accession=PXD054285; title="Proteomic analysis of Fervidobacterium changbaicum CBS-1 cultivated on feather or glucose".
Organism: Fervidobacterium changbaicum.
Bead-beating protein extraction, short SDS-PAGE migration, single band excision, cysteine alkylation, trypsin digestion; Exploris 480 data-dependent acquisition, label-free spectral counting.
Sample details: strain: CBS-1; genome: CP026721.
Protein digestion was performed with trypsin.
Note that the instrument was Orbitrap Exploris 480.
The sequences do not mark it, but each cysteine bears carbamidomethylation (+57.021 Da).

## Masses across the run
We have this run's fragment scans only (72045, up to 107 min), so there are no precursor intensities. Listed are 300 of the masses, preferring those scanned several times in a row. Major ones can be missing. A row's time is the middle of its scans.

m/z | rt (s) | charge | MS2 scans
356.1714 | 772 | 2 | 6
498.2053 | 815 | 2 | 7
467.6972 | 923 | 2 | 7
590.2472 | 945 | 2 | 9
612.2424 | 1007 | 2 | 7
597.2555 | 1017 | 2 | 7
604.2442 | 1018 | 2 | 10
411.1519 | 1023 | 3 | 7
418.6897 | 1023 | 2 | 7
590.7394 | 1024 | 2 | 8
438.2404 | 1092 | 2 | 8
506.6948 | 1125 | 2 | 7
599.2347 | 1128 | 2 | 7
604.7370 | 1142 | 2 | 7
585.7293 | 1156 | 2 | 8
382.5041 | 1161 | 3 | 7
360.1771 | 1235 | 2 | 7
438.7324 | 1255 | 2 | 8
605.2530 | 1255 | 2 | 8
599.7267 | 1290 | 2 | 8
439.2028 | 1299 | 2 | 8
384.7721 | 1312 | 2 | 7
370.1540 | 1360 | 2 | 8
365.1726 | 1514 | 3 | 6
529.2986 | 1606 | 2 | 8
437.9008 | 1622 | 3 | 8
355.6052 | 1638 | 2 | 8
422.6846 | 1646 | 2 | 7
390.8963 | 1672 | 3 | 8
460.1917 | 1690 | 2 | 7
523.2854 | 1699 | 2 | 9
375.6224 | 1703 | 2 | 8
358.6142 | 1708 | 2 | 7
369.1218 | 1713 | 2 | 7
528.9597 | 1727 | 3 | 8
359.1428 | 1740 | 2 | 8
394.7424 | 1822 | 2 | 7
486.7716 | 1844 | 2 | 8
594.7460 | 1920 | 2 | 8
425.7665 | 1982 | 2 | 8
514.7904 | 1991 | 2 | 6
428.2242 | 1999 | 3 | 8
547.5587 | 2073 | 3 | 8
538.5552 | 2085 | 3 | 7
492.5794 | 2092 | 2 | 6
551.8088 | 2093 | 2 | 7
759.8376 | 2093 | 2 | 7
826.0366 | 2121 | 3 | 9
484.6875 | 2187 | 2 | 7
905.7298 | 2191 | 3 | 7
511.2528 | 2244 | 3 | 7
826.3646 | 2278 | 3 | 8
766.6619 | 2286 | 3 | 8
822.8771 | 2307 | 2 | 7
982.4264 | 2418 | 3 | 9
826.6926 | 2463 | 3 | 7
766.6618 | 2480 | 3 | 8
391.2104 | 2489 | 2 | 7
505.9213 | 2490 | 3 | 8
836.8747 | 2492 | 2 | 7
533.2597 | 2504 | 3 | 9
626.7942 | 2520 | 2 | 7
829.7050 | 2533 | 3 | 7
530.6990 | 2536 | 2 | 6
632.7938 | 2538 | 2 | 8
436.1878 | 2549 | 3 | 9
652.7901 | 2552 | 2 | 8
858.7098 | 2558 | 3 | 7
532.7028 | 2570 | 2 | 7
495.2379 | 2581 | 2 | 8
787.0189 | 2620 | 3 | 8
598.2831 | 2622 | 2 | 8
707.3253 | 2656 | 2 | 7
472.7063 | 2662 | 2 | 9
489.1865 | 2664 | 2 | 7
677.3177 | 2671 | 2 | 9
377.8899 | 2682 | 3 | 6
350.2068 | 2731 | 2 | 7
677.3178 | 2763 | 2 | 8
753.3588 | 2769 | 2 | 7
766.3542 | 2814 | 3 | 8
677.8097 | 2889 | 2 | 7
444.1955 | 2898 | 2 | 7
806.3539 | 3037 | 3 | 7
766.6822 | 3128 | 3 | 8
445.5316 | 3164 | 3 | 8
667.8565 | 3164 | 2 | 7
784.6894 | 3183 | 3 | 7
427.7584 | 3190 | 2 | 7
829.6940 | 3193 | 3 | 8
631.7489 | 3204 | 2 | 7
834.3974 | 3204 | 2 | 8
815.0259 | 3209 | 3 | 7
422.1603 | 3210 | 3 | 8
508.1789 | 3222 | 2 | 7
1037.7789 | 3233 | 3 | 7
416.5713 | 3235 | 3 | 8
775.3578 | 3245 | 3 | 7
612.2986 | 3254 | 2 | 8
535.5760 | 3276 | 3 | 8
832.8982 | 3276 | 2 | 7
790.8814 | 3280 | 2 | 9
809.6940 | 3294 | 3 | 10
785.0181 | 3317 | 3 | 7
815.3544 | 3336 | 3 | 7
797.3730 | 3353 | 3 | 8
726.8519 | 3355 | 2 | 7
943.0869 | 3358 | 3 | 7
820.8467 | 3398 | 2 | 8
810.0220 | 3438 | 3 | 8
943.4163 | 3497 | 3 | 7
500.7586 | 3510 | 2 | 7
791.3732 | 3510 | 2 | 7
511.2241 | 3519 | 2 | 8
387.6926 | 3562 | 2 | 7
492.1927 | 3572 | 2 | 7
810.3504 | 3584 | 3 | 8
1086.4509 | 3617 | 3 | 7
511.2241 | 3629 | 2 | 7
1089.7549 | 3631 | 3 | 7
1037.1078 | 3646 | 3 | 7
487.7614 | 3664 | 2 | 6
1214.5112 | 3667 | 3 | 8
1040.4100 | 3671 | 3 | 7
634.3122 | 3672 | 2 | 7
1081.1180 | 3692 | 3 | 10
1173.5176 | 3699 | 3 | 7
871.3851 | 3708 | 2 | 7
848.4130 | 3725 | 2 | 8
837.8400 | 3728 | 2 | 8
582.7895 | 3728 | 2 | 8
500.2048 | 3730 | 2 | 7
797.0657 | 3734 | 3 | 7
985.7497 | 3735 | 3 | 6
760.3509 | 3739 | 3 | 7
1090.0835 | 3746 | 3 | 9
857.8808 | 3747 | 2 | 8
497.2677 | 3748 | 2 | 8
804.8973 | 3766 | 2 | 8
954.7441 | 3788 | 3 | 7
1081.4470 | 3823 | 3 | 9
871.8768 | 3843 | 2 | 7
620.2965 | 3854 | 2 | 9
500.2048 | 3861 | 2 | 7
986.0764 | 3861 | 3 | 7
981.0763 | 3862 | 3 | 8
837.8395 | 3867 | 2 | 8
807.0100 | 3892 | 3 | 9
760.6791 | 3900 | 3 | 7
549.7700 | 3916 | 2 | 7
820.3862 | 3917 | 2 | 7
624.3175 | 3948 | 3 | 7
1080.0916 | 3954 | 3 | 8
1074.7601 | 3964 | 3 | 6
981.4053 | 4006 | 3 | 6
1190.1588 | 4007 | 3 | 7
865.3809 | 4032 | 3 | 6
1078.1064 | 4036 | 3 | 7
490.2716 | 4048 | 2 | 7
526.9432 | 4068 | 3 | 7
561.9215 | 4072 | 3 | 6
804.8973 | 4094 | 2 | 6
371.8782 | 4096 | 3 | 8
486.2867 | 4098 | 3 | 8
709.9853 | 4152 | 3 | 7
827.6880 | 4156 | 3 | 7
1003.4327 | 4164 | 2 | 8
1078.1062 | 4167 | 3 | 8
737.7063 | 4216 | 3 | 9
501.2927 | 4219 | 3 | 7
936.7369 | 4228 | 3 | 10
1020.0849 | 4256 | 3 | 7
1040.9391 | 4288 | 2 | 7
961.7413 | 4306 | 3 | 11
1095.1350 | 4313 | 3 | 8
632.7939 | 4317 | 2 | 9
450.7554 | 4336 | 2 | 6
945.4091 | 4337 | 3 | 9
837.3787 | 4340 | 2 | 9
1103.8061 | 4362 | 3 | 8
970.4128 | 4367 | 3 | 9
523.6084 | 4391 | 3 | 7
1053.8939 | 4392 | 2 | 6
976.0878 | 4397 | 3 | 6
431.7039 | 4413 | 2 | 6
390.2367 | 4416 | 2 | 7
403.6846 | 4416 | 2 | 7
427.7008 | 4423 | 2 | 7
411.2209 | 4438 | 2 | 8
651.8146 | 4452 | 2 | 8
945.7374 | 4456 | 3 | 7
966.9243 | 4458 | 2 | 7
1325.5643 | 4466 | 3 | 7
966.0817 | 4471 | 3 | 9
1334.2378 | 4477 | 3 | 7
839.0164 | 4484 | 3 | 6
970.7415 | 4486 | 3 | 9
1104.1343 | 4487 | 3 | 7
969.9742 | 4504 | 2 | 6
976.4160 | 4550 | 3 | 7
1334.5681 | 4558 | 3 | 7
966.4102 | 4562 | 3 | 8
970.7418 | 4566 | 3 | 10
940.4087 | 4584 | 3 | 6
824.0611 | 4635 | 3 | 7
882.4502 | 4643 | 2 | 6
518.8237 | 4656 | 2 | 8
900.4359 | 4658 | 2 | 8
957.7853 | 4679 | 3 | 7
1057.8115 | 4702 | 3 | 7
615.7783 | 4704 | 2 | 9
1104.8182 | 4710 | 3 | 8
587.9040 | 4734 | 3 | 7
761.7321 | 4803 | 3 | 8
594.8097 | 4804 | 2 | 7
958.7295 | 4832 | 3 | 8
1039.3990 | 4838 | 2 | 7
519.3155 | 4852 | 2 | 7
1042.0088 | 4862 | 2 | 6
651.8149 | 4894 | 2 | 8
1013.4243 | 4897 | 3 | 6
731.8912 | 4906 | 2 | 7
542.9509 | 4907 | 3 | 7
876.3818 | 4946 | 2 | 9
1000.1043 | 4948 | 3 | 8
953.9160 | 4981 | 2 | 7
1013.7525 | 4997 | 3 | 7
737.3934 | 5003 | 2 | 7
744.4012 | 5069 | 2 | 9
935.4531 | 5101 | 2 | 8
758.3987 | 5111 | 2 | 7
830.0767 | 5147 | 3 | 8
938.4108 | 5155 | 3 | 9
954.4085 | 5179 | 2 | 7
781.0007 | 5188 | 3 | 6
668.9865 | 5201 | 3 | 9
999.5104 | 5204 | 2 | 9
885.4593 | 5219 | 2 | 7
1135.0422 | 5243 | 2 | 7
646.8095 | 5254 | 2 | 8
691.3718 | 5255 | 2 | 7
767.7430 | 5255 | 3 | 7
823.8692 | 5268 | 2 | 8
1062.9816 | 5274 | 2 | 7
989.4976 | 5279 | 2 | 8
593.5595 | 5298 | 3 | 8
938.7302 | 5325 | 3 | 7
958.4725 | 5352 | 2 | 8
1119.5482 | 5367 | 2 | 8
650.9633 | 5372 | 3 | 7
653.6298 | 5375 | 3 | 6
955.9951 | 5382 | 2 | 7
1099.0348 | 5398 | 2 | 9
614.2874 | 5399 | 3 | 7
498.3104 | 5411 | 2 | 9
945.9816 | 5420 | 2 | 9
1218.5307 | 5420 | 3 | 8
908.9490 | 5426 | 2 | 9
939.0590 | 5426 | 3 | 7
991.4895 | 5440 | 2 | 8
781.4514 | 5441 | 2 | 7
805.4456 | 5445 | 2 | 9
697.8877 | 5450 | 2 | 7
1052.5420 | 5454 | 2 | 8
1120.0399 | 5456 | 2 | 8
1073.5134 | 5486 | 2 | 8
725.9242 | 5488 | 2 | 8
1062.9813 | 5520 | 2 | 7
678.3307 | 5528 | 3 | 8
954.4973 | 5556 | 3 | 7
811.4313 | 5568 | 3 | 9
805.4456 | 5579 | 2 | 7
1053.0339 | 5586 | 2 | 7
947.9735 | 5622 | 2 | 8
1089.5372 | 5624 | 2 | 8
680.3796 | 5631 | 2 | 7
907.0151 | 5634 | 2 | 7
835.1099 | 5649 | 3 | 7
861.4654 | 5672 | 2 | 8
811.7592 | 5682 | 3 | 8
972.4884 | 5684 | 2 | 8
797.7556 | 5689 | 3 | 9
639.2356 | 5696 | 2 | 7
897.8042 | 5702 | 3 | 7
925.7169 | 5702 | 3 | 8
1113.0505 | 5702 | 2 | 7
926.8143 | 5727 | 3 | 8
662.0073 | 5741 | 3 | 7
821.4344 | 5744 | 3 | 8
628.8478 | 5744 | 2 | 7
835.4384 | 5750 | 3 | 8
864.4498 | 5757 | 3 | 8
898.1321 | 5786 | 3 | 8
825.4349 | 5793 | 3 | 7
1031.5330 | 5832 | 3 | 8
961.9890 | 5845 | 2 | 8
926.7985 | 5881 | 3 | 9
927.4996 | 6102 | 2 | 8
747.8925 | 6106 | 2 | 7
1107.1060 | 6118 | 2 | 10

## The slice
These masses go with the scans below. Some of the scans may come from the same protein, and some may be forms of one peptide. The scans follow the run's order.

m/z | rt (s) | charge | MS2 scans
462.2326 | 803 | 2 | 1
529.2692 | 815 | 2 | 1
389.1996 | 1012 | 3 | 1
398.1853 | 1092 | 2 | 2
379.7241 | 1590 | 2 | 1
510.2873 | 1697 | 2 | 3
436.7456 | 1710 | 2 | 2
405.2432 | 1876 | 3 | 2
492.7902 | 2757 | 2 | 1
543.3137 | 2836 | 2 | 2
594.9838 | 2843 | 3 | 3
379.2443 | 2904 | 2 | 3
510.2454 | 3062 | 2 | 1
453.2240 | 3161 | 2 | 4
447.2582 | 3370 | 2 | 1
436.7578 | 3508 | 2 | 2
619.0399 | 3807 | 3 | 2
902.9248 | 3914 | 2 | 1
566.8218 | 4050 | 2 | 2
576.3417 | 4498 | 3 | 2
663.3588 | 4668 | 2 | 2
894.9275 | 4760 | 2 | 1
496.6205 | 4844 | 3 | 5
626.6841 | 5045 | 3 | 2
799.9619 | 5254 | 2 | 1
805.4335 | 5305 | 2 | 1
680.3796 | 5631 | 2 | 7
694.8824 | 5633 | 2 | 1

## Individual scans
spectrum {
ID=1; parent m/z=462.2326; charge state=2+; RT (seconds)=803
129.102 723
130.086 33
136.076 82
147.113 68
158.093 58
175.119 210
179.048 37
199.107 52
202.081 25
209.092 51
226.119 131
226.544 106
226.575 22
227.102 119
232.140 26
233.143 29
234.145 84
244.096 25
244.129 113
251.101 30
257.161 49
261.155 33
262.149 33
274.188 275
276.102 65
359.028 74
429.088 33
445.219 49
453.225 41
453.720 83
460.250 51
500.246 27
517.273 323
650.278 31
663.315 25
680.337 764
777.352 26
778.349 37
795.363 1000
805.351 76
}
Marked peaks: 136.08 (Imm-Y) | 158.09 (y1-NH3) | 175.12 (y1) | 226.12 (b2-H2O) | 227.10 (b2-NH3) | 244.13 (b2) | 257.16 (y2-NH3) | 274.19 (y2) | 453.23 (parent-H2O++) | 453.72 (parent-NH3++) | 460.25 (y4) | 500.25 (y5-NH3) | 517.27 (y5) | 650.28 (b6) | 663.32 (y6-NH3) | 680.34 (y6) | 777.35 (y7-H2O) | 795.36 (y7)
Proposed peptide: KDYGGEVR
Certainty: 99%
Next best: none
Source protein: Maltose ABC transporter substrate-binding protein (CBS1_02385, A0ABX5QQG3)

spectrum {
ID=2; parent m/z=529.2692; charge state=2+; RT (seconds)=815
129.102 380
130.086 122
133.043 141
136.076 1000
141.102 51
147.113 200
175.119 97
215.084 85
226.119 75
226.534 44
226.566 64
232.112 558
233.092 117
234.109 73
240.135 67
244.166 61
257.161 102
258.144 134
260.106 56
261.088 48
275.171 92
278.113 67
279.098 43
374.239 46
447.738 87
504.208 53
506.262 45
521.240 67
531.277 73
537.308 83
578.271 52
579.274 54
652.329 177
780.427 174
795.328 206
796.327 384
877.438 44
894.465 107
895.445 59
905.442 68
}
Marked peaks: 129.10 (y1-H2O) | 130.09 (y1-NH3) | 136.08 (Imm-Y) | 147.11 (y1) | 257.16 (y2-H2O) | 258.14 (y2-NH3) | 260.11 (b2-H2O) | 261.09 (b2-NH3) | 275.17 (y2) | 278.11 (b2) | 279.10 (internal DY) | 374.24 (y3) | 447.74 (y7++) | 504.21 (b4-NH3) | 506.26 (internal KDYV) | 521.24 (b4) | 537.31 (y4) | 652.33 (y5) | 780.43 (y6) | 877.44 (y7-NH3) | 894.47 (y7)
Proposed peptide: YNKDYVQK
Certainty: 99%
Next best: none
Source protein: Maltose ABC transporter substrate-binding protein (CBS1_02385, A0ABX5QQG3)

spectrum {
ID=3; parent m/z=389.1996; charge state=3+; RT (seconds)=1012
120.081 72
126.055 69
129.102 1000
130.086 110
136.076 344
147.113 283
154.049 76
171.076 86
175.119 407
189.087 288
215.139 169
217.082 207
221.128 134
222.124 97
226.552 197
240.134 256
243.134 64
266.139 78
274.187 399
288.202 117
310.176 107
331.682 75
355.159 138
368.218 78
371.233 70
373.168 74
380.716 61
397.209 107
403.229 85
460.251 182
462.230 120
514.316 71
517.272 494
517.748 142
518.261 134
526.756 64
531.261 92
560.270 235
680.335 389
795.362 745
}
Compared with scan 1, the neutral mass is about 242.13 Da heavier. Recurring here: scan 1's y1, y2, y4, y5, y6 and y7.
Marked peaks: 136.08 (Imm-Y) | 175.12 (y1) | 215.14 (a2) | 243.13 (b2) | 274.19 (y2) | 355.16 (internal EKD-H2O) | 371.23 (b3) | 373.17 (internal EKD) | 403.23 (y3) | 460.25 (y4) | 462.23 (y8++) | 517.27 (y5) | 517.75 (y9-H2O++) | 526.76 (y9++) | 680.34 (y6) | 795.36 (y7)
Proposed peptide: IEKDYGGEVR
Certainty: 99%
Next best: none
Source protein: Maltose ABC transporter substrate-binding protein (CBS1_02385, A0ABX5QQG3)

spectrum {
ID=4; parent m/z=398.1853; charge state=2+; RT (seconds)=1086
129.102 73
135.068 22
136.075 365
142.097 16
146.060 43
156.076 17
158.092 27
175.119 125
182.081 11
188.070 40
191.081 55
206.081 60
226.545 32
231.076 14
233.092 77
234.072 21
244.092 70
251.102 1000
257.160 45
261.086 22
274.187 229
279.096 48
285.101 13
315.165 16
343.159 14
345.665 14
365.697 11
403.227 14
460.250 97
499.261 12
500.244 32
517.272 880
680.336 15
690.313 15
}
Relative to scan 1, the neutral mass is about 128.09 Da lighter. Recurring here: scan 1's y1, y2, y4, y5 and y6.
Marked peaks: 136.08 (Imm-Y) | 158.09 (y1-NH3) | 175.12 (y1) | 244.09 (internal GGE) | 251.10 (a2) | 257.16 (y2-NH3) | 261.09 (b2-H2O) | 274.19 (y2) | 279.10 (b2) | 343.16 (internal GGEV) | 403.23 (y3) | 460.25 (y4) | 499.26 (y5-H2O) | 500.24 (y5-NH3) | 517.27 (y5) | 680.34 (y6)
Proposed peptide: DYGGEVR
Certainty: 99%
Next best: none
Source protein: Maltose ABC transporter substrate-binding protein (CBS1_02385, A0ABX5QQG3)

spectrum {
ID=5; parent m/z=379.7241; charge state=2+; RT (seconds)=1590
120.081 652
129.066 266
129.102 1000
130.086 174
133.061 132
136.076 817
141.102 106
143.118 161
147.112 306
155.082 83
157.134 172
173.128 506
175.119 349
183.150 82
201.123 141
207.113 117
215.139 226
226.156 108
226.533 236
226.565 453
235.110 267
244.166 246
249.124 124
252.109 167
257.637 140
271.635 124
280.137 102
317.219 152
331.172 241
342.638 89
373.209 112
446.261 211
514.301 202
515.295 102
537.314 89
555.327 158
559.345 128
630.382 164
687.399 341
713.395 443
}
Marked peaks: 129.07 (b2) | 129.10 (y1-H2O) | 130.09 (y1-NH3) | 147.11 (y1) | 317.22 (y3) | 446.26 (y4) | 559.35 (y5) | 630.38 (y6) | 687.40 (y7)
Proposed peptide: AGAIEGLK
Certainty: 99%
Next best: none
Source protein: Maltose ABC transporter substrate-binding protein (CBS1_02385, A0ABX5QQG3)

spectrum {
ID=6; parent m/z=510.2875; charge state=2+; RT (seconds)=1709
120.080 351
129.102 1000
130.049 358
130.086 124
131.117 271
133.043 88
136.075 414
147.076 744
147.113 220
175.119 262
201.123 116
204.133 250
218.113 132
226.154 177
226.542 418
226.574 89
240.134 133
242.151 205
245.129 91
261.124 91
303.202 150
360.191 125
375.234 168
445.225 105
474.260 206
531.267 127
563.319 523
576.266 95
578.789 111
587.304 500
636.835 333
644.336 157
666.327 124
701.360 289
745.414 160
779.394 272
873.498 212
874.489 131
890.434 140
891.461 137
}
Marked peaks: 120.08 (Imm-F) | 130.05 (y1-NH3) | 147.08 (y1) | 218.11 (y2) | 226.15 (b2) | 666.33 (y6) | 873.50 (b8)
Proposed peptide: KPKPFFGAQ
Certainty: 99%
Next best: none
Source protein: Maltose ABC transporter substrate-binding protein (CBS1_02385, A0ABX5QQG3)

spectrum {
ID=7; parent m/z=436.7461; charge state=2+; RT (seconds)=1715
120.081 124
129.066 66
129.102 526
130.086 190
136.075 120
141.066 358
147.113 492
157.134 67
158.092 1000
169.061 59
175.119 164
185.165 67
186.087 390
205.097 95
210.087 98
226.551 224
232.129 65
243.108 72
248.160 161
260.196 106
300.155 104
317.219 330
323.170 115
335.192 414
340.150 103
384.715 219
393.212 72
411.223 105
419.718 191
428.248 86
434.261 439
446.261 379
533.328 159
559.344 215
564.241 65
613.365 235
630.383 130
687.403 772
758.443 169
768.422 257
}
Against scan 5, this peptide measures about 114.04 Da heavier. The peaks in common include that scan's y1, y3, y4, y5, y6 and y7. Moved by the same mass: scan 5's b2 to 243.11 (b3 here).
Marked peaks: 129.07 (internal AG) | 129.10 (y1-H2O) | 130.09 (y1-NH3) | 147.11 (y1) | 158.09 (a2) | 169.06 (b2-NH3) | 186.09 (b2) | 243.11 (b3) | 260.20 (y2) | 300.16 (internal IEG) | 317.22 (y3) | 428.25 (y4-H2O) | 446.26 (y4) | 559.34 (y5) | 630.38 (y6) | 687.40 (y7) | 758.44 (y8)
Proposed peptide: NAGAIEGLK
Certainty: 99%
Next best: none
Source protein: Maltose ABC transporter substrate-binding protein (CBS1_02385, A0ABX5QQG3)

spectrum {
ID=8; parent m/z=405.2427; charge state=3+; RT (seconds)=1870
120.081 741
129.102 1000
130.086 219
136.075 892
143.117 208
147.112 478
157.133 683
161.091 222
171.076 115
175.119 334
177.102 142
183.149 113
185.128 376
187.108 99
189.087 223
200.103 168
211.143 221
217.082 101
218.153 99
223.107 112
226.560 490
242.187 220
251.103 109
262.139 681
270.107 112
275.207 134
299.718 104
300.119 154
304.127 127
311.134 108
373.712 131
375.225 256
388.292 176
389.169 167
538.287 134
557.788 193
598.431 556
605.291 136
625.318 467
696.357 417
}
Marked peaks: 129.10 (y1-H2O) | 130.09 (y1-NH3) | 147.11 (y1) | 161.09 (a2) | 171.08 (b2-H2O) | 189.09 (b2) | 275.21 (y2) | 299.72 (y5++) | 300.12 (b3-H2O) | 388.29 (y3) | 389.17 (b4) | 598.43 (y5)
Proposed peptide: TSEAQVPILKK
Certainty: 99%
Next best: none
Source protein: Maltose ABC transporter substrate-binding protein (CBS1_02385, A0ABX5QQG3)

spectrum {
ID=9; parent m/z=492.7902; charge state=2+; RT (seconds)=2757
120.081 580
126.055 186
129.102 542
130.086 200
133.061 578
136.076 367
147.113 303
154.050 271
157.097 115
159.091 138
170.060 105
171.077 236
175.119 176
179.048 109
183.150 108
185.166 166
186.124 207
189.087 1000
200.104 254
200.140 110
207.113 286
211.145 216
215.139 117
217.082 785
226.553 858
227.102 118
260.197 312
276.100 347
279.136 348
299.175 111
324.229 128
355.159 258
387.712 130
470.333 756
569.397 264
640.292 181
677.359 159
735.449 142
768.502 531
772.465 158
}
Marked peaks: 129.10 (y1-H2O) | 130.09 (y1-NH3) | 147.11 (y1) | 189.09 (a2) | 217.08 (b2) | 260.20 (y2) | 324.23 (internal PIL) | 470.33 (y4) | 569.40 (y5) | 768.50 (y7)
Proposed peptide: SEAQVPILK
Certainty: 99%
Next best: none
Source protein: Maltose ABC transporter substrate-binding protein (CBS1_02385, A0ABX5QQG3)

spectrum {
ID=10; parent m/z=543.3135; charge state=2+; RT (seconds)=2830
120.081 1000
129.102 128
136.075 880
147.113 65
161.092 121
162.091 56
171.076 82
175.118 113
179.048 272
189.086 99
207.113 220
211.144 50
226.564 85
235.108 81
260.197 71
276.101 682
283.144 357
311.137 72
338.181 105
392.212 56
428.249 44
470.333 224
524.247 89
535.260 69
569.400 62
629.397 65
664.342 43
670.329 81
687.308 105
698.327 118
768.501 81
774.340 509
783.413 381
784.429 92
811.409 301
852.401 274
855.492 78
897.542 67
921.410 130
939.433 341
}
Relative to scan 9, the neutral mass is about 101.05 Da heavier. Recurring here: scan 9's y1, y2, y4, y5 and y7.
Marked peaks: 129.10 (y1-H2O) | 147.11 (y1) | 161.09 (a2) | 171.08 (b2-H2O) | 189.09 (b2) | 260.20 (y2) | 470.33 (y4) | 569.40 (y5) | 768.50 (y7) | 897.54 (y8)
Proposed peptide: TSEAQVPILK
Certainty: 90%
Next best: none
Source protein: Maltose ABC transporter substrate-binding protein (CBS1_02385, A0ABX5QQG3)

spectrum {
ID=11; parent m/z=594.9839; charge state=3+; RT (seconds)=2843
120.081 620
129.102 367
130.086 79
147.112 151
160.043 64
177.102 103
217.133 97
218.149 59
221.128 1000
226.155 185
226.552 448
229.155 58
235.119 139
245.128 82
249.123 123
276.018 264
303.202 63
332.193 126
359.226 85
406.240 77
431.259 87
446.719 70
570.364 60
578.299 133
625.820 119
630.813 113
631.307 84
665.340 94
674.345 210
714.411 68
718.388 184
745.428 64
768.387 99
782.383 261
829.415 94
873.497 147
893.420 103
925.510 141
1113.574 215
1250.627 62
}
Marked peaks: 120.08 (Imm-F) | 129.10 (y1-H2O) | 130.09 (y1-NH3) | 147.11 (y1) | 218.15 (y2) | 226.16 (b2) | 332.19 (y3) | 431.26 (y4) | 578.30 (y5) | 718.39 (y7-CH4SO) | 745.43 (b6) | 782.38 (y7) | 873.50 (b8) | 893.42 (y8-NH3)
Proposed peptide: KPKPFFGAQGFM[+15.9949]VNAK
Certainty: 99%
Next best: none
Source protein: Maltose ABC transporter substrate-binding protein (CBS1_02385, A0ABX5QQG3)
Looks chimeric with: TFSTPHGMGGPGSGPIGVK, 3+, precursor 595.30. Ions: 249.12 (b2) | 303.20 (y3) | 714.41 (y8) | 925.51 (y11) | 1113.57 (y13) | 1250.63 (y14)

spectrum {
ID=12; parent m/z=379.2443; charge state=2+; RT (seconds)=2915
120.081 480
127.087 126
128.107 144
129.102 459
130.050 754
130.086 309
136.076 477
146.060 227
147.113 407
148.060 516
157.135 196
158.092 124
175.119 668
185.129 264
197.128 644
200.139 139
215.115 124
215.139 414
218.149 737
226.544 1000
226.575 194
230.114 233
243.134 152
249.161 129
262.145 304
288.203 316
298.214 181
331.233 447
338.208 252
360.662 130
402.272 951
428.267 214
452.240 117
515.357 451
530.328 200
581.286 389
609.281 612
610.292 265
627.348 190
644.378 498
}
Marked peaks: 129.10 (y1-H2O) | 130.09 (y1-NH3) | 147.11 (y1) | 200.14 (y2-H2O) | 215.14 (a2) | 218.15 (y2) | 243.13 (b2) | 298.21 (internal LIA) | 331.23 (y3) | 338.21 (b3-H2O) | 402.27 (y4) | 515.36 (y5)
Proposed peptide: ELIALAK
Certainty: 99%
Next best: none
Source protein: Maltose ABC transporter substrate-binding protein (CBS1_02385, A0ABX5QQG3)

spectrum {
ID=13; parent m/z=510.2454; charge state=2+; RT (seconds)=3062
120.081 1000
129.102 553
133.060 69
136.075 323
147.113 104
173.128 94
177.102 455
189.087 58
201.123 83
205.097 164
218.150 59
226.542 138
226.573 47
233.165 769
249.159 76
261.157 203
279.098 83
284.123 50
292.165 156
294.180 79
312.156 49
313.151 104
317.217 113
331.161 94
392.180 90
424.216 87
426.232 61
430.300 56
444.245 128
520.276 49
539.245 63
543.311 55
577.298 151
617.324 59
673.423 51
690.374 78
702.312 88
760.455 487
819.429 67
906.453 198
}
Marked peaks: 120.08 (Imm-F) | 133.06 (y1) | 136.08 (Imm-Y) | 177.10 (a2) | 205.10 (b2) | 261.16 (y2) | 392.18 (internal IYD) | 424.22 (y3) | 539.25 (y4) | 702.31 (y5)
Proposed peptide: GFIYDYKN
Certainty: 90%
Next best: none
Source protein: Maltose ABC transporter substrate-binding protein (CBS1_02385, A0ABX5QQG3)

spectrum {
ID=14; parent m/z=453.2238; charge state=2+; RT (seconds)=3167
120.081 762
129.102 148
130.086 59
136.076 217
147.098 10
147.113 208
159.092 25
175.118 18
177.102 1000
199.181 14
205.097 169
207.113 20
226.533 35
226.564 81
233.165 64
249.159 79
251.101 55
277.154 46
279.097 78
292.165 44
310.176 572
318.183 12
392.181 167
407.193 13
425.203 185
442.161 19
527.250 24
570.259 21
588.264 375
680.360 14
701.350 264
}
Relative to scan 13, the neutral mass is about 114.04 Da lighter. Recurring here: that scan's b2. Moved by the same mass: scan 13's y2 to 147.11 (y1 here), y3 to 310.18 (y2 here), y4 to 425.20 (y3 here), y5 to 588.26 (y4 here).
Marked peaks: 120.08 (Imm-F) | 129.10 (y1-H2O) | 130.09 (y1-NH3) | 136.08 (Imm-Y) | 147.11 (y1) | 177.10 (a2) | 205.10 (b2) | 249.16 (internal IY-CO) | 251.10 (internal YD-CO) | 277.15 (internal IY) | 279.10 (internal YD) | 292.17 (y2-H2O) | 310.18 (y2) | 318.18 (b3) | 392.18 (internal IYD) | 407.19 (y3-H2O) | 425.20 (y3) | 442.16 (internal YDY) | 570.26 (y4-H2O) | 588.26 (y4) | 701.35 (y5)
Proposed peptide: GFIYDYK
Certainty: 99%
Next best: none
Source protein: Maltose ABC transporter substrate-binding protein (CBS1_02385, A0ABX5QQG3)

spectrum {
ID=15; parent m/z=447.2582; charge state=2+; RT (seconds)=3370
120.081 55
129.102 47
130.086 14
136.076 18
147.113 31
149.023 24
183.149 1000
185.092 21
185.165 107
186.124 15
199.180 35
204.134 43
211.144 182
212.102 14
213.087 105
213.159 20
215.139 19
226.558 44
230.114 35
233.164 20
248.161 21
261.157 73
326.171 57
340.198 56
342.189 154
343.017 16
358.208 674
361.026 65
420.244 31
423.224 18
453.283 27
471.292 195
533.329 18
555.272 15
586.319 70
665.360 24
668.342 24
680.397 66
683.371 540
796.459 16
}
Marked peaks: 129.10 (y1-H2O) | 130.09 (y1-NH3) | 147.11 (y1) | 183.15 (a2) | 185.09 (internal PD-CO) | 186.12 (y2-H2O) | 204.13 (y2) | 211.14 (b2) | 212.10 (internal PGG) | 213.09 (internal PD) | 261.16 (y3) | 326.17 (internal IPD) | 340.20 (y4-H2O) | 342.19 (y7++) | 358.21 (y4) | 423.22 (b4) | 471.29 (y5) | 586.32 (y6) | 665.36 (y7-H2O) | 683.37 (y7) | 796.46 (y8)
Proposed peptide: PIPDLPGGK
Certainty: 99%
Next best: none
Source protein: Maltose ABC transporter substrate-binding protein (CBS1_02385, A0ABX5QQG3)

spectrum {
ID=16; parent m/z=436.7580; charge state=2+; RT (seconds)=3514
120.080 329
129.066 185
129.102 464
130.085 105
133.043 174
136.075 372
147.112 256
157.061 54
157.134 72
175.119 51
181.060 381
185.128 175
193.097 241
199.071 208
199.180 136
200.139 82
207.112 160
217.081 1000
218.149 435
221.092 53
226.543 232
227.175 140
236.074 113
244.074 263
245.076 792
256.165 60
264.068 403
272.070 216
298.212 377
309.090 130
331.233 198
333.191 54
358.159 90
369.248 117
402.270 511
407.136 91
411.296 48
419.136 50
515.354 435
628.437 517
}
Compared with scan 12, the neutral mass is about 115.03 Da heavier. The peaks in common include that scan's y1, y2, y3, y4 and y5. Shifted by that mass: that scan's b2 to 358.16 (b3 here).
Marked peaks: 129.10 (y1-H2O) | 130.09 (y1-NH3) | 147.11 (y1) | 157.13 (internal IA-CO) | 185.13 (internal IA) | 199.18 (internal LI-CO) | 200.14 (y2-H2O) | 217.08 (a2) | 218.15 (y2) | 227.18 (internal LI) | 245.08 (b2) | 256.17 (internal ALA) | 298.21 (internal LIA) | 331.23 (y3) | 358.16 (b3) | 369.25 (internal IALA) | 402.27 (y4) | 411.30 (internal LIAL) | 515.35 (y5) | 628.44 (y6)
Proposed peptide: DELIALAK
Certainty: 99%
Next best: none
Source protein: Maltose ABC transporter substrate-binding protein (CBS1_02385, A0ABX5QQG3)

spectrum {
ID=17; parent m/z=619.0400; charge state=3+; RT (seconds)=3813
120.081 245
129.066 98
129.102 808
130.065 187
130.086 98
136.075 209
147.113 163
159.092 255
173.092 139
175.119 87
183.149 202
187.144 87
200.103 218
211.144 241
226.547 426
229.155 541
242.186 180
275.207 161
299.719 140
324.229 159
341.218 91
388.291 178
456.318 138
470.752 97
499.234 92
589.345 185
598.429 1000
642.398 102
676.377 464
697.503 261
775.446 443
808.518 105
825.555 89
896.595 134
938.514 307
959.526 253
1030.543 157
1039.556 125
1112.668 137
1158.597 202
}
Against scan 8, the neutral mass is about 641.39 Da heavier. The peaks in common include that scan's y1, y2, y3, y5 and y5++.
Marked peaks: 129.10 (y1-H2O) | 130.09 (y1-NH3) | 147.11 (y1) | 159.09 (Imm-W) | 183.15 (internal PI-CO) | 211.14 (internal PI) | 242.19 (b2) | 275.21 (y2) | 299.72 (y5++) | 324.23 (internal PIL) | 388.29 (y3) | 456.32 (b4) | 598.43 (y5) | 642.40 (b5) | 697.50 (y6) | 825.56 (y7) | 896.60 (y8) | 959.53 (b8) | 1112.67 (y10)
Proposed peptide: KITIWTSEAQVPILKK
Certainty: 99%
Next best: none
Source protein: Maltose ABC transporter substrate-binding protein (CBS1_02385, A0ABX5QQG3)
Looks chimeric with: AGATYVSPFIGR, 2+, precursor 619.83. Ions: 129.07 (b2) | 175.12 (y1) | 200.10 (b3) | 589.35 (y5) | 676.38 (y6) | 775.45 (y7) | 938.51 (y8) | 1039.56 (y9)

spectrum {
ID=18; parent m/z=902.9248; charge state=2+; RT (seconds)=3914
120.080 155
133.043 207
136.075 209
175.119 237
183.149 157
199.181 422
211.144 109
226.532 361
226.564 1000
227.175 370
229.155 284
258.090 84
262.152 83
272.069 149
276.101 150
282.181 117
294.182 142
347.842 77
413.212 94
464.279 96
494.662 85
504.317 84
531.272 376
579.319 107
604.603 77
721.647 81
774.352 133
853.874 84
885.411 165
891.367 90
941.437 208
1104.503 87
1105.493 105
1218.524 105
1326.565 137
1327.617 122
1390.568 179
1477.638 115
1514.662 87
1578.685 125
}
Marked peaks: 120.08 (Imm-F) | 136.08 (Imm-Y) | 199.18 (a2) | 227.18 (b2) | 294.18 (y2) | 464.28 (y4) | 579.32 (y5) | 941.44 (y8) | 1104.50 (y9) | 1218.52 (y10) | 1390.57 (y12) | 1477.64 (y13) | 1578.69 (y14)
Proposed peptide: ILTSGDNYNTM[+15.9949]DGLFK
Certainty: 99%
Next best: none
Source protein: Maltose ABC transporter substrate-binding protein (CBS1_02385, A0ABX5QQG3)

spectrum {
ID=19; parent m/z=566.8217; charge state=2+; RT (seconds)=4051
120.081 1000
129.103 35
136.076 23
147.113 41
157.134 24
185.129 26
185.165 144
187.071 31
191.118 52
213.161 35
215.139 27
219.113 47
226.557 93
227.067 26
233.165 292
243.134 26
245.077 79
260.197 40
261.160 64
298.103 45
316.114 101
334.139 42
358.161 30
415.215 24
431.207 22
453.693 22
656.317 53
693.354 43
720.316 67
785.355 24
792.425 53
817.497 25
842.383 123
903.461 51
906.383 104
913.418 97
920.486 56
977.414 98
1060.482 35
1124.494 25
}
Marked peaks: 120.08 (Imm-F) | 129.10 (y1-H2O) | 147.11 (y1) | 185.17 (a2) | 213.16 (b2) | 260.20 (y2) | 415.22 (y4-NH3) | 693.35 (y6) | 792.43 (y7) | 903.46 (y8-NH3) | 920.49 (y8)
Proposed peptide: VIQVNFGDIK
Certainty: 85%
Next best: other 15%
Source protein: Maltose ABC transporter substrate-binding protein (CBS1_02385, A0ABX5QQG3)

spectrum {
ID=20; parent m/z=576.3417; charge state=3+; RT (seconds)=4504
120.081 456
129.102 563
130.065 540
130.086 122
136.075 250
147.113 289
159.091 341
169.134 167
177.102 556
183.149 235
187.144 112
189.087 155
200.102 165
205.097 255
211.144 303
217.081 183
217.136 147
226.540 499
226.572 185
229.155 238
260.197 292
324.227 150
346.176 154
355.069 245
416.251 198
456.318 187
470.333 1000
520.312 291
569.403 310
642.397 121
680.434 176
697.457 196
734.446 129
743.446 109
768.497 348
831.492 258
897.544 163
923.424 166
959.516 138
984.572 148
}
Compared with scan 17, the neutral mass is about 128.09 Da lighter. The peaks in common include scan 17's b4, b5, b8 and y1. Shifted by that mass: scan 17's y3 to 260.20 (y2 here), y5 to 470.33 (y4 here), y6 to 569.40 (y5 here), y7 to 697.46 (y6 here), y8 to 768.50 (y7 here).
Marked peaks: 129.10 (y1-H2O) | 130.09 (y1-NH3) | 147.11 (y1) | 159.09 (Imm-W) | 187.14 (y3++) | 260.20 (y2) | 324.23 (internal PIL) | 456.32 (b4) | 470.33 (y4) | 569.40 (y5) | 642.40 (b5) | 680.43 (y6-NH3) | 697.46 (y6) | 743.45 (b6) | 768.50 (y7) | 897.54 (y8) | 959.52 (b8) | 984.57 (y9)
Proposed peptide: KITIWTSEAQVPILK
Certainty: 99%
Next best: none
Source protein: Maltose ABC transporter substrate-binding protein (CBS1_02385, A0ABX5QQG3)

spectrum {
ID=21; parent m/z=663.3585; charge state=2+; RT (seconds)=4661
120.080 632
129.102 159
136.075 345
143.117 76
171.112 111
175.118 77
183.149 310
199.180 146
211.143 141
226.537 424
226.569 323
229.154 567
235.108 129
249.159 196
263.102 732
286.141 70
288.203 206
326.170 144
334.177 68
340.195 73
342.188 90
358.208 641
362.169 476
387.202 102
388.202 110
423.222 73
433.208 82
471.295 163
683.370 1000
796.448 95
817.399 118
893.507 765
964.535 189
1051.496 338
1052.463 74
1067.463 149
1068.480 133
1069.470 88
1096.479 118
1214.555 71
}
Relative to scan 15, the neutral mass is about 432.20 Da heavier. The peaks in common include scan 15's y4, y5, y7, y7++ and y8.
Marked peaks: 120.08 (Imm-F) | 129.10 (y1-H2O) | 143.12 (internal VA-CO) | 171.11 (internal VA) | 183.15 (internal PI-CO) | 211.14 (internal PI) | 235.11 (a2) | 263.10 (b2) | 286.14 (internal DVA) | 326.17 (internal IPD) | 334.18 (a3) | 340.20 (y4-H2O) | 342.19 (y7++) | 358.21 (y4) | 362.17 (b3) | 423.22 (internal PIPD) | 433.21 (b4) | 471.30 (y5) | 683.37 (y7) | 796.45 (y8) | 893.51 (y9) | 964.54 (y10)
Proposed peptide: FDVAPIPDLPGGK
Certainty: 99%
Next best: none
Source protein: Maltose ABC transporter substrate-binding protein (CBS1_02385, A0ABX5QQG3)

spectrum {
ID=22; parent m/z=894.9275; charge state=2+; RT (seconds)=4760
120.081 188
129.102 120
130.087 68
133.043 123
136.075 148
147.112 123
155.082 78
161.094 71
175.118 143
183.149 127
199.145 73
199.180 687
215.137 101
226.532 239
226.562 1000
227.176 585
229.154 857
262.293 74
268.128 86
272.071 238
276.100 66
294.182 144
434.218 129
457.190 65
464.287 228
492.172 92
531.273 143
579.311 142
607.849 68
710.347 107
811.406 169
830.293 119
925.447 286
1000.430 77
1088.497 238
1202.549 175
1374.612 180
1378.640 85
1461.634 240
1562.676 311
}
Compared with scan 18, the neutral mass is about 15.99 Da lighter. Recurring here: that scan's b2, y2, y4 and y5. Shifted by that mass: scan 18's y8 to 925.45, y9 to 1088.50, y10 to 1202.55, y13 to 1461.63, y14 to 1562.68.
Marked peaks: 120.08 (Imm-F) | 129.10 (y1-H2O) | 130.09 (y1-NH3) | 136.08 (Imm-Y) | 147.11 (y1) | 199.18 (a2) | 215.14 (internal LT) | 227.18 (b2) | 294.18 (y2) | 464.29 (y4) | 579.31 (y5) | 710.35 (y6) | 811.41 (y7) | 925.45 (y8) | 1088.50 (y9) | 1202.55 (y10) | 1374.61 (y12) | 1461.63 (y13) | 1562.68 (y14)
Proposed peptide: ILTSGDNYNTMDGLFK
Certainty: 99%
Next best: none
Source protein: Maltose ABC transporter substrate-binding protein (CBS1_02385, A0ABX5QQG3)

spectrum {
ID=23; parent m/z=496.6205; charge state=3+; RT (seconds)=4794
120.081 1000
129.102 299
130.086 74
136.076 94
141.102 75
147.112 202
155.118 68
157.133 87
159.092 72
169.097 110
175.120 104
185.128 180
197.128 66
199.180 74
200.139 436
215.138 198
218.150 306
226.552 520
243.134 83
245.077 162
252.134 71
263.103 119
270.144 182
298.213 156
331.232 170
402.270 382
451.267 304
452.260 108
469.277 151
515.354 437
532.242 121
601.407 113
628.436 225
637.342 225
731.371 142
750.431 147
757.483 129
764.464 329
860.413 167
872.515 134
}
Against scan 16, this peptide measures about 615.34 Da heavier. Shared peaks include that scan's y1, y2, y3, y4, y5 and y6. Shifted by that mass: scan 16's b2 to 860.41 (b8 here).
Marked peaks: 120.08 (Imm-F) | 129.10 (y1-H2O) | 130.09 (y1-NH3) | 141.10 (internal AP-CO) | 147.11 (y1) | 157.13 (internal IA-CO) | 169.10 (internal AP) | 185.13 (internal IA) | 200.14 (b2) | 215.14 (internal EL-CO) | 218.15 (y2) | 243.13 (internal EL) | 245.08 (internal DE) | 252.13 (internal PAT-H2O) | 263.10 (internal FD) | 270.14 (internal PAT) | 298.21 (internal LIA) | 331.23 (y3) | 402.27 (y4) | 451.27 (b5-H2O) | 469.28 (b5) | 515.35 (y5) | 532.24 (internal PATFD) | 628.44 (y6) | 731.37 (b7) | 757.48 (y7) | 860.41 (b8) | 872.52 (y8)
Proposed peptide: KAPATFDELIALAK
Certainty: 99%
Next best: none
Source protein: Maltose ABC transporter substrate-binding protein (CBS1_02385, A0ABX5QQG3)

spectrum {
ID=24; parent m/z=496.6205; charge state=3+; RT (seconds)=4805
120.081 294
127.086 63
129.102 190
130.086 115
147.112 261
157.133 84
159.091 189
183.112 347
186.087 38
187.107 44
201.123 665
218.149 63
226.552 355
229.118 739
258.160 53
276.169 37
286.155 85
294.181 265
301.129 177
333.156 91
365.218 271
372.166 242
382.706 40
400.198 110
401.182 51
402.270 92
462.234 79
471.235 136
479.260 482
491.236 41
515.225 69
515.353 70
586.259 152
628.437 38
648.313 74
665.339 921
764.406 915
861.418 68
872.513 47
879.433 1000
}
Same precursor as scan 23 and at about the same time. Recurring here: scan 23's y1, y2, y4, y5, y6 and y8.
Marked peaks: 120.08 (Imm-F) | 129.10 (y1-H2O) | 130.09 (y1-NH3) | 147.11 (y1) | 183.11 (b2-NH3) | 201.12 (y2-NH3) | 218.15 (y2) | 402.27 (y4) | 515.35 (y5) | 628.44 (y6) | 872.51 (y8)
Proposed peptide: KAPATFDELIALAK
Certainty: 90%
Next best: none
Source protein: Maltose ABC transporter substrate-binding protein (CBS1_02385, A0ABX5QQG3)

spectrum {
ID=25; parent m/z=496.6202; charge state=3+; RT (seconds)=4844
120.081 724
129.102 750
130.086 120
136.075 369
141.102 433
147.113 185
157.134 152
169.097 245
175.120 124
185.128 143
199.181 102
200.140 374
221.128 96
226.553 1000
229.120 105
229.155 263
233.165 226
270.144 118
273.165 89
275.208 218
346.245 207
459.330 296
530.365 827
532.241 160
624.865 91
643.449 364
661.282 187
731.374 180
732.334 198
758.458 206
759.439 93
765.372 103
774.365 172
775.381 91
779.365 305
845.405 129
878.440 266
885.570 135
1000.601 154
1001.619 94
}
Marked peaks: 120.08 (Imm-F) | 129.10 (y1-H2O) | 130.09 (y1-NH3) | 141.10 (a2) | 147.11 (y1) | 157.13 (internal IA-CO) | 169.10 (b2) | 185.13 (internal IA) | 200.14 (internal AK) | 270.14 (internal PAT) | 275.21 (y2) | 346.25 (y3) | 459.33 (y4) | 530.37 (y5) | 532.24 (internal PATFD) | 624.87 (y11++) | 643.45 (y6) | 661.28 (internal PATFDE) | 845.41 (b8) | 885.57 (y8) | 1000.60 (y9)
Proposed peptide: APATFDELIALAKK
Certainty: 99%
Next best: none
Source protein: Maltose ABC transporter substrate-binding protein (CBS1_02385, A0ABX5QQG3)

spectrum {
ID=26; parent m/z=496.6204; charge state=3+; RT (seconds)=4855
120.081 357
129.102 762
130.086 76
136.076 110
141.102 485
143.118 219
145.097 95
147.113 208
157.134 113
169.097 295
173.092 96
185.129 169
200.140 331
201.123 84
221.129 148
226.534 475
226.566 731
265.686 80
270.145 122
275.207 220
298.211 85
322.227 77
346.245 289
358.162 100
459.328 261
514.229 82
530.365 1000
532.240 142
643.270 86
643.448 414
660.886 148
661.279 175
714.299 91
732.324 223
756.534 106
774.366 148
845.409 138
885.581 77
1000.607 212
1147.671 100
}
Same precursor as scan 25 and at about the same time. Recurring here: scan 25's y1, y2, y3, y4, y5, y6, y8 and y9.
Marked peaks: 120.08 (Imm-F) | 129.10 (y1-H2O) | 130.09 (y1-NH3) | 141.10 (a2) | 145.10 (internal AT-CO) | 147.11 (y1) | 157.13 (internal IA-CO) | 169.10 (b2) | 173.09 (internal AT) | 185.13 (internal IA) | 200.14 (internal AK) | 265.69 (y5++) | 270.15 (internal PAT) | 275.21 (y2) | 298.21 (internal LIA) | 322.23 (y6++) | 346.25 (y3) | 358.16 (internal DEL) | 459.33 (y4) | 530.37 (y5) | 532.24 (internal PATFD) | 643.45 (y6) | 661.28 (internal PATFDE) | 732.32 (b7) | 756.53 (y7) | 845.41 (b8) | 885.58 (y8) | 1000.61 (y9) | 1147.67 (y10)
Proposed peptide: APATFDELIALAKK
Certainty: 99%
Next best: none
Source protein: Maltose ABC transporter substrate-binding protein (CBS1_02385, A0ABX5QQG3)

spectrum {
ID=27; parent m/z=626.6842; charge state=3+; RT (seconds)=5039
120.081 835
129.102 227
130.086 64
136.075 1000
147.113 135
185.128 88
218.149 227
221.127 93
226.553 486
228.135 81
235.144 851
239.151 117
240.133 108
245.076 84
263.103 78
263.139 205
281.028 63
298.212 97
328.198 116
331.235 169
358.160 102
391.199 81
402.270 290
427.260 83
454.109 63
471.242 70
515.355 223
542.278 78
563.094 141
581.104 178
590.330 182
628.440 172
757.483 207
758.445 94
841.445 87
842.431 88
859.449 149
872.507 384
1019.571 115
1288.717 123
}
Compared with scan 23, this peptide measures about 390.19 Da heavier. Recurring here: that scan's y1, y2, y3, y4, y5, y6, y7 and y8. Moved by the same mass: scan 23's b2 to 590.33 (b5 here).
Marked peaks: 120.08 (Imm-F) | 129.10 (y1-H2O) | 130.09 (y1-NH3) | 136.08 (Imm-Y) | 147.11 (y1) | 185.13 (internal IA) | 218.15 (y2) | 228.14 (internal VQ) | 235.14 (a2) | 240.13 (internal APA) | 245.08 (internal DE) | 263.10 (internal FD) | 263.14 (b2) | 298.21 (internal LIA) | 328.20 (internal QKA) | 331.24 (y3) | 358.16 (internal DEL) | 391.20 (b3) | 402.27 (y4) | 471.24 (internal DELI) | 515.36 (y5) | 590.33 (b5) | 628.44 (y6) | 757.48 (y7) | 872.51 (y8) | 1019.57 (y9) | 1288.72 (y12)
Proposed peptide: YVQKAPATFDELIALAK
Certainty: 99%
Next best: none
Source protein: Maltose ABC transporter substrate-binding protein (CBS1_02385, A0ABX5QQG3)

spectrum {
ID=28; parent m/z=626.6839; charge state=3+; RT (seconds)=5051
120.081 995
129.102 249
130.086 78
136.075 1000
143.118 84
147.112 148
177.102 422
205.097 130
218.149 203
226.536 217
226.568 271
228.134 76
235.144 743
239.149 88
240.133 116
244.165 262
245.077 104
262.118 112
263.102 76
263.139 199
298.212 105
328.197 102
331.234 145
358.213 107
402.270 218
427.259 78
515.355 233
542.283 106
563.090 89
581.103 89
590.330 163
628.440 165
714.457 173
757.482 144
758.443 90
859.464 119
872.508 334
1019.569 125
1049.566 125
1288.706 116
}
Same precursor as scan 27 and at about the same time. Recurring here: that scan's y3, y4, y5, y6, y7, y8, y9 and y12.
Marked peaks: 120.08 (Imm-F) | 129.10 (y1-H2O) | 130.09 (y1-NH3) | 136.08 (Imm-Y) | 147.11 (y1) | 218.15 (y2) | 228.13 (internal VQ) | 235.14 (a2) | 240.13 (internal APA) | 245.08 (internal DE) | 263.10 (internal FD) | 263.14 (b2) | 298.21 (internal LIA) | 328.20 (internal QKA) | 331.23 (y3) | 402.27 (y4) | 515.36 (y5) | 590.33 (b5) | 628.44 (y6) | 757.48 (y7) | 859.46 (b8) | 872.51 (y8) | 1019.57 (y9) | 1288.71 (y12)
Proposed peptide: YVQKAPATFDELIALAK
Certainty: 99%
Next best: none
Source protein: Maltose ABC transporter substrate-binding protein (CBS1_02385, A0ABX5QQG3)

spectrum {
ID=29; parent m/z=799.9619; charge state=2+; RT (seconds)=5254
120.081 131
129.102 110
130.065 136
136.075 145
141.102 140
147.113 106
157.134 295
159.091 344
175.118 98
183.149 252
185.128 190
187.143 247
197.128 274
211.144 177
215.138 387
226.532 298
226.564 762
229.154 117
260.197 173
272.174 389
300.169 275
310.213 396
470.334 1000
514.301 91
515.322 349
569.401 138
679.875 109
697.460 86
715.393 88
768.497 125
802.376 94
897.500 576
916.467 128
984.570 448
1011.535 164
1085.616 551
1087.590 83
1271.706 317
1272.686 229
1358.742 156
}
Compared with scan 20, this peptide measures about 128.09 Da lighter. Shared peaks include scan 20's y1, y2, y4, y5, y6, y7 and y9. Moved by the same mass: scan 20's b5 to 514.30 (b4 here).
Marked peaks: 129.10 (y1-H2O) | 147.11 (y1) | 159.09 (Imm-W) | 183.15 (internal PI-CO) | 187.14 (a2) | 197.13 (b2-H2O) | 211.14 (internal PI) | 215.14 (b2) | 260.20 (y2) | 272.17 (internal IW-CO) | 300.17 (internal IW) | 310.21 (b3-H2O) | 470.33 (y4) | 514.30 (b4) | 569.40 (y5) | 697.46 (y6) | 768.50 (y7) | 984.57 (y9) | 1085.62 (y10) | 1271.71 (y11)
Proposed peptide: ITIWTSEAQVPILK
Certainty: 99%
Next best: none
Source protein: Maltose ABC transporter substrate-binding protein (CBS1_02385, A0ABX5QQG3)

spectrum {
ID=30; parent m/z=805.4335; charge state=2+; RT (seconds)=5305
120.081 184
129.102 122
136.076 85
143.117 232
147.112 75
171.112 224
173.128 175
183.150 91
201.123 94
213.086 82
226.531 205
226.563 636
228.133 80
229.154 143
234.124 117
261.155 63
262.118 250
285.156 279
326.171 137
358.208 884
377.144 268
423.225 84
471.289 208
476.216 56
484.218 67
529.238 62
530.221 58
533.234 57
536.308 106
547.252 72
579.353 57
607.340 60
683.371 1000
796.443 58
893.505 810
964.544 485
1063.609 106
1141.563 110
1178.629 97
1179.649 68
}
Relative to scan 21, this peptide measures about 284.15 Da heavier. The peaks in common include scan 21's y4, y5, y7, y8, y9 and y10. Moved by the same mass: scan 21's b2 to 547.25 (b5 here).
Marked peaks: 120.08 (Imm-F) | 129.10 (y1-H2O) | 143.12 (a2) | 147.11 (y1) | 171.11 (b2) | 213.09 (internal PD) | 228.13 (internal IN) | 234.12 (internal NF-CO) | 261.16 (y3) | 262.12 (internal NF) | 285.16 (b3) | 326.17 (internal IPD) | 358.21 (y4) | 377.14 (internal NFD) | 423.23 (internal PIPD) | 471.29 (y5) | 529.24 (b5-H2O) | 530.22 (b5-NH3) | 536.31 (internal PIPDL) | 547.25 (b5) | 683.37 (y7) | 796.44 (y8) | 893.51 (y9) | 964.54 (y10) | 1063.61 (y11) | 1178.63 (y12)
Proposed peptide: GINFDVAPIPDLPGGK
Certainty: 99%
Next best: none
Source protein: Maltose ABC transporter substrate-binding protein (CBS1_02385, A0ABX5QQG3)

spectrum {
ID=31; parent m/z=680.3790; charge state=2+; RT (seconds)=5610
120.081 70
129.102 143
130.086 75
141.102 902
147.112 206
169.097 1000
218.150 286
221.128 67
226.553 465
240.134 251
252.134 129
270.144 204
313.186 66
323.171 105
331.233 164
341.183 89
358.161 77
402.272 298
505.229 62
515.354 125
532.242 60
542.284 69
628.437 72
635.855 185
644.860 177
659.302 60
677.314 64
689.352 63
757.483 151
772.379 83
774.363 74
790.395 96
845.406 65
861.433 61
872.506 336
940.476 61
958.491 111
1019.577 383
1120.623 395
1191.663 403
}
Against scan 25, the neutral mass is about 128.10 Da lighter. Recurring here: that scan's b2, b8 and y1. Moved by the same mass: that scan's y3 to 218.15 (y2 here), y4 to 331.23 (y3 here), y5 to 402.27 (y4 here), y6 to 515.35 (y5 here), y8 to 757.48 (y7 here).
Marked peaks: 120.08 (Imm-F) | 129.10 (y1-H2O) | 130.09 (y1-NH3) | 141.10 (a2) | 147.11 (y1) | 169.10 (b2) | 218.15 (y2) | 240.13 (b3) | 252.13 (internal PAT-H2O) | 270.14 (internal PAT) | 313.19 (a4) | 323.17 (b4-H2O) | 331.23 (y3) | 341.18 (b4) | 358.16 (internal DEL) | 402.27 (y4) | 505.23 (internal FDEL) | 515.35 (y5) | 532.24 (internal PATFD) | 628.44 (y6) | 635.86 (y12-H2O++) | 644.86 (y12++) | 757.48 (y7) | 845.41 (b8) | 872.51 (y8) | 940.48 (b9-H2O) | 958.49 (b9) | 1019.58 (y9) | 1120.62 (y10) | 1191.66 (y11)
Proposed peptide: APATFDELIALAK
Certainty: 99%
Next best: none
Source protein: Maltose ABC transporter substrate-binding protein (CBS1_02385, A0ABX5QQG3)

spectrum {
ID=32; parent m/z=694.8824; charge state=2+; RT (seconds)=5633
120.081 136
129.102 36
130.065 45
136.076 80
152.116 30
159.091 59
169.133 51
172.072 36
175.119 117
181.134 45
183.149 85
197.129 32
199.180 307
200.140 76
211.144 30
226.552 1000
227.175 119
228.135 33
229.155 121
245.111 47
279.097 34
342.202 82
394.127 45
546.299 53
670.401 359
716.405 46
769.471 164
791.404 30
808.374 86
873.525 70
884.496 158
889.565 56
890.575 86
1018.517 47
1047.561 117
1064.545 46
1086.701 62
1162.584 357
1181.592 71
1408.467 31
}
Marked peaks: 136.08 (Imm-Y) | 159.09 (Imm-W) | 169.13 (internal VP-CO) | 175.12 (y1) | 197.13 (internal VP) | 199.18 (a2) | 227.18 (b2) | 279.10 (internal DY) | 342.20 (b3) | 394.13 (internal DYD) | 670.40 (y5) | 769.47 (y6) | 884.50 (y7) | 1047.56 (y8) | 1162.58 (y9)
Proposed peptide: LLDYDVPVIWR
Certainty: 99%
Next best: none
Source protein: Haloacid dehalogenase (CBS1_09620, A0ABX5QTX2)

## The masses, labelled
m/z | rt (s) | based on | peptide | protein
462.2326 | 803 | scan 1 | KDYGGEVR | Maltose ABC transporter substrate-binding protein (A0ABX5QQG3)
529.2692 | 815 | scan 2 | YNKDYVQK | Maltose ABC transporter substrate-binding protein (A0ABX5QQG3)
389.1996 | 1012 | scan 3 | IEKDYGGEVR | Maltose ABC transporter substrate-binding protein (A0ABX5QQG3)
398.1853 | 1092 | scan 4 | DYGGEVR | Maltose ABC transporter substrate-binding protein (A0ABX5QQG3)
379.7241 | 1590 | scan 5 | AGAIEGLK | Maltose ABC transporter substrate-binding protein (A0ABX5QQG3)
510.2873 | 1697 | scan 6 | KPKPFFGAQ | Maltose ABC transporter substrate-binding protein (A0ABX5QQG3)
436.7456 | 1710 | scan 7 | NAGAIEGLK | Maltose ABC transporter substrate-binding protein (A0ABX5QQG3)
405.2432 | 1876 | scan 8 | TSEAQVPILKK | Maltose ABC transporter substrate-binding protein (A0ABX5QQG3)
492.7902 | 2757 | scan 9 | SEAQVPILK | Maltose ABC transporter substrate-binding protein (A0ABX5QQG3)
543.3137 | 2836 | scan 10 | TSEAQVPILK | Maltose ABC transporter substrate-binding protein (A0ABX5QQG3)
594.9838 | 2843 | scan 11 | KPKPFFGAQGFM[+15.9949]VNAK | Maltose ABC transporter substrate-binding protein (A0ABX5QQG3)
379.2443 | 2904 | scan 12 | ELIALAK | Maltose ABC transporter substrate-binding protein (A0ABX5QQG3)
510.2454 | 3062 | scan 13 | GFIYDYKN | Maltose ABC transporter substrate-binding protein (A0ABX5QQG3)
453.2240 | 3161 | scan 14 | GFIYDYK | Maltose ABC transporter substrate-binding protein (A0ABX5QQG3)
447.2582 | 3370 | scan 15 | PIPDLPGGK | Maltose ABC transporter substrate-binding protein (A0ABX5QQG3)
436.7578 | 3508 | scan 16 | DELIALAK | Maltose ABC transporter substrate-binding protein (A0ABX5QQG3)
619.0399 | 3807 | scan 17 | KITIWTSEAQVPILKK | Maltose ABC transporter substrate-binding protein (A0ABX5QQG3)
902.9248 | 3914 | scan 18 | ILTSGDNYNTM[+15.9949]DGLFK | Maltose ABC transporter substrate-binding protein (A0ABX5QQG3)
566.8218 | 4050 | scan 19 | VIQVNFGDIK | Maltose ABC transporter substrate-binding protein (A0ABX5QQG3)
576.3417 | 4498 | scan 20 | KITIWTSEAQVPILK | Maltose ABC transporter substrate-binding protein (A0ABX5QQG3)
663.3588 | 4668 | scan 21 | FDVAPIPDLPGGK | Maltose ABC transporter substrate-binding protein (A0ABX5QQG3)
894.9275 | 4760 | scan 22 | ILTSGDNYNTMDGLFK | Maltose ABC transporter substrate-binding protein (A0ABX5QQG3)
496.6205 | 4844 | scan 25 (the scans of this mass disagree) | APATFDELIALAKK | Maltose ABC transporter substrate-binding protein (A0ABX5QQG3)
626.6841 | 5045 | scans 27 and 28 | YVQKAPATFDELIALAK | Maltose ABC transporter substrate-binding protein (A0ABX5QQG3)
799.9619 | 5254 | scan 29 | ITIWTSEAQVPILK | Maltose ABC transporter substrate-binding protein (A0ABX5QQG3)
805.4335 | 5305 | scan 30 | GINFDVAPIPDLPGGK | Maltose ABC transporter substrate-binding protein (A0ABX5QQG3)
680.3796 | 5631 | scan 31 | APATFDELIALAK | Maltose ABC transporter substrate-binding protein (A0ABX5QQG3)
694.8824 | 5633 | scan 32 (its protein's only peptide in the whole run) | LLDYDVPVIWR | Haloacid dehalogenase (A0ABX5QTX2) (rests on one peptide)

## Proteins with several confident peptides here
- Scans 1, 2, 3, 4, 5, 6, 7, 8, 9, 10, 11, 12, 13, 14, 15, 16, 17, 18, 19, 20, 21, 22, 23, 24, 25, 26, 27, 28, 29, 30 and 31: 27 peptides of Maltose ABC transporter substrate-binding protein (CBS1_02385, A0ABX5QQG3). These scans cover residues 23-38, 53-62, 133-172, 205-213, 223-238 and 259-290 of its 395 residues.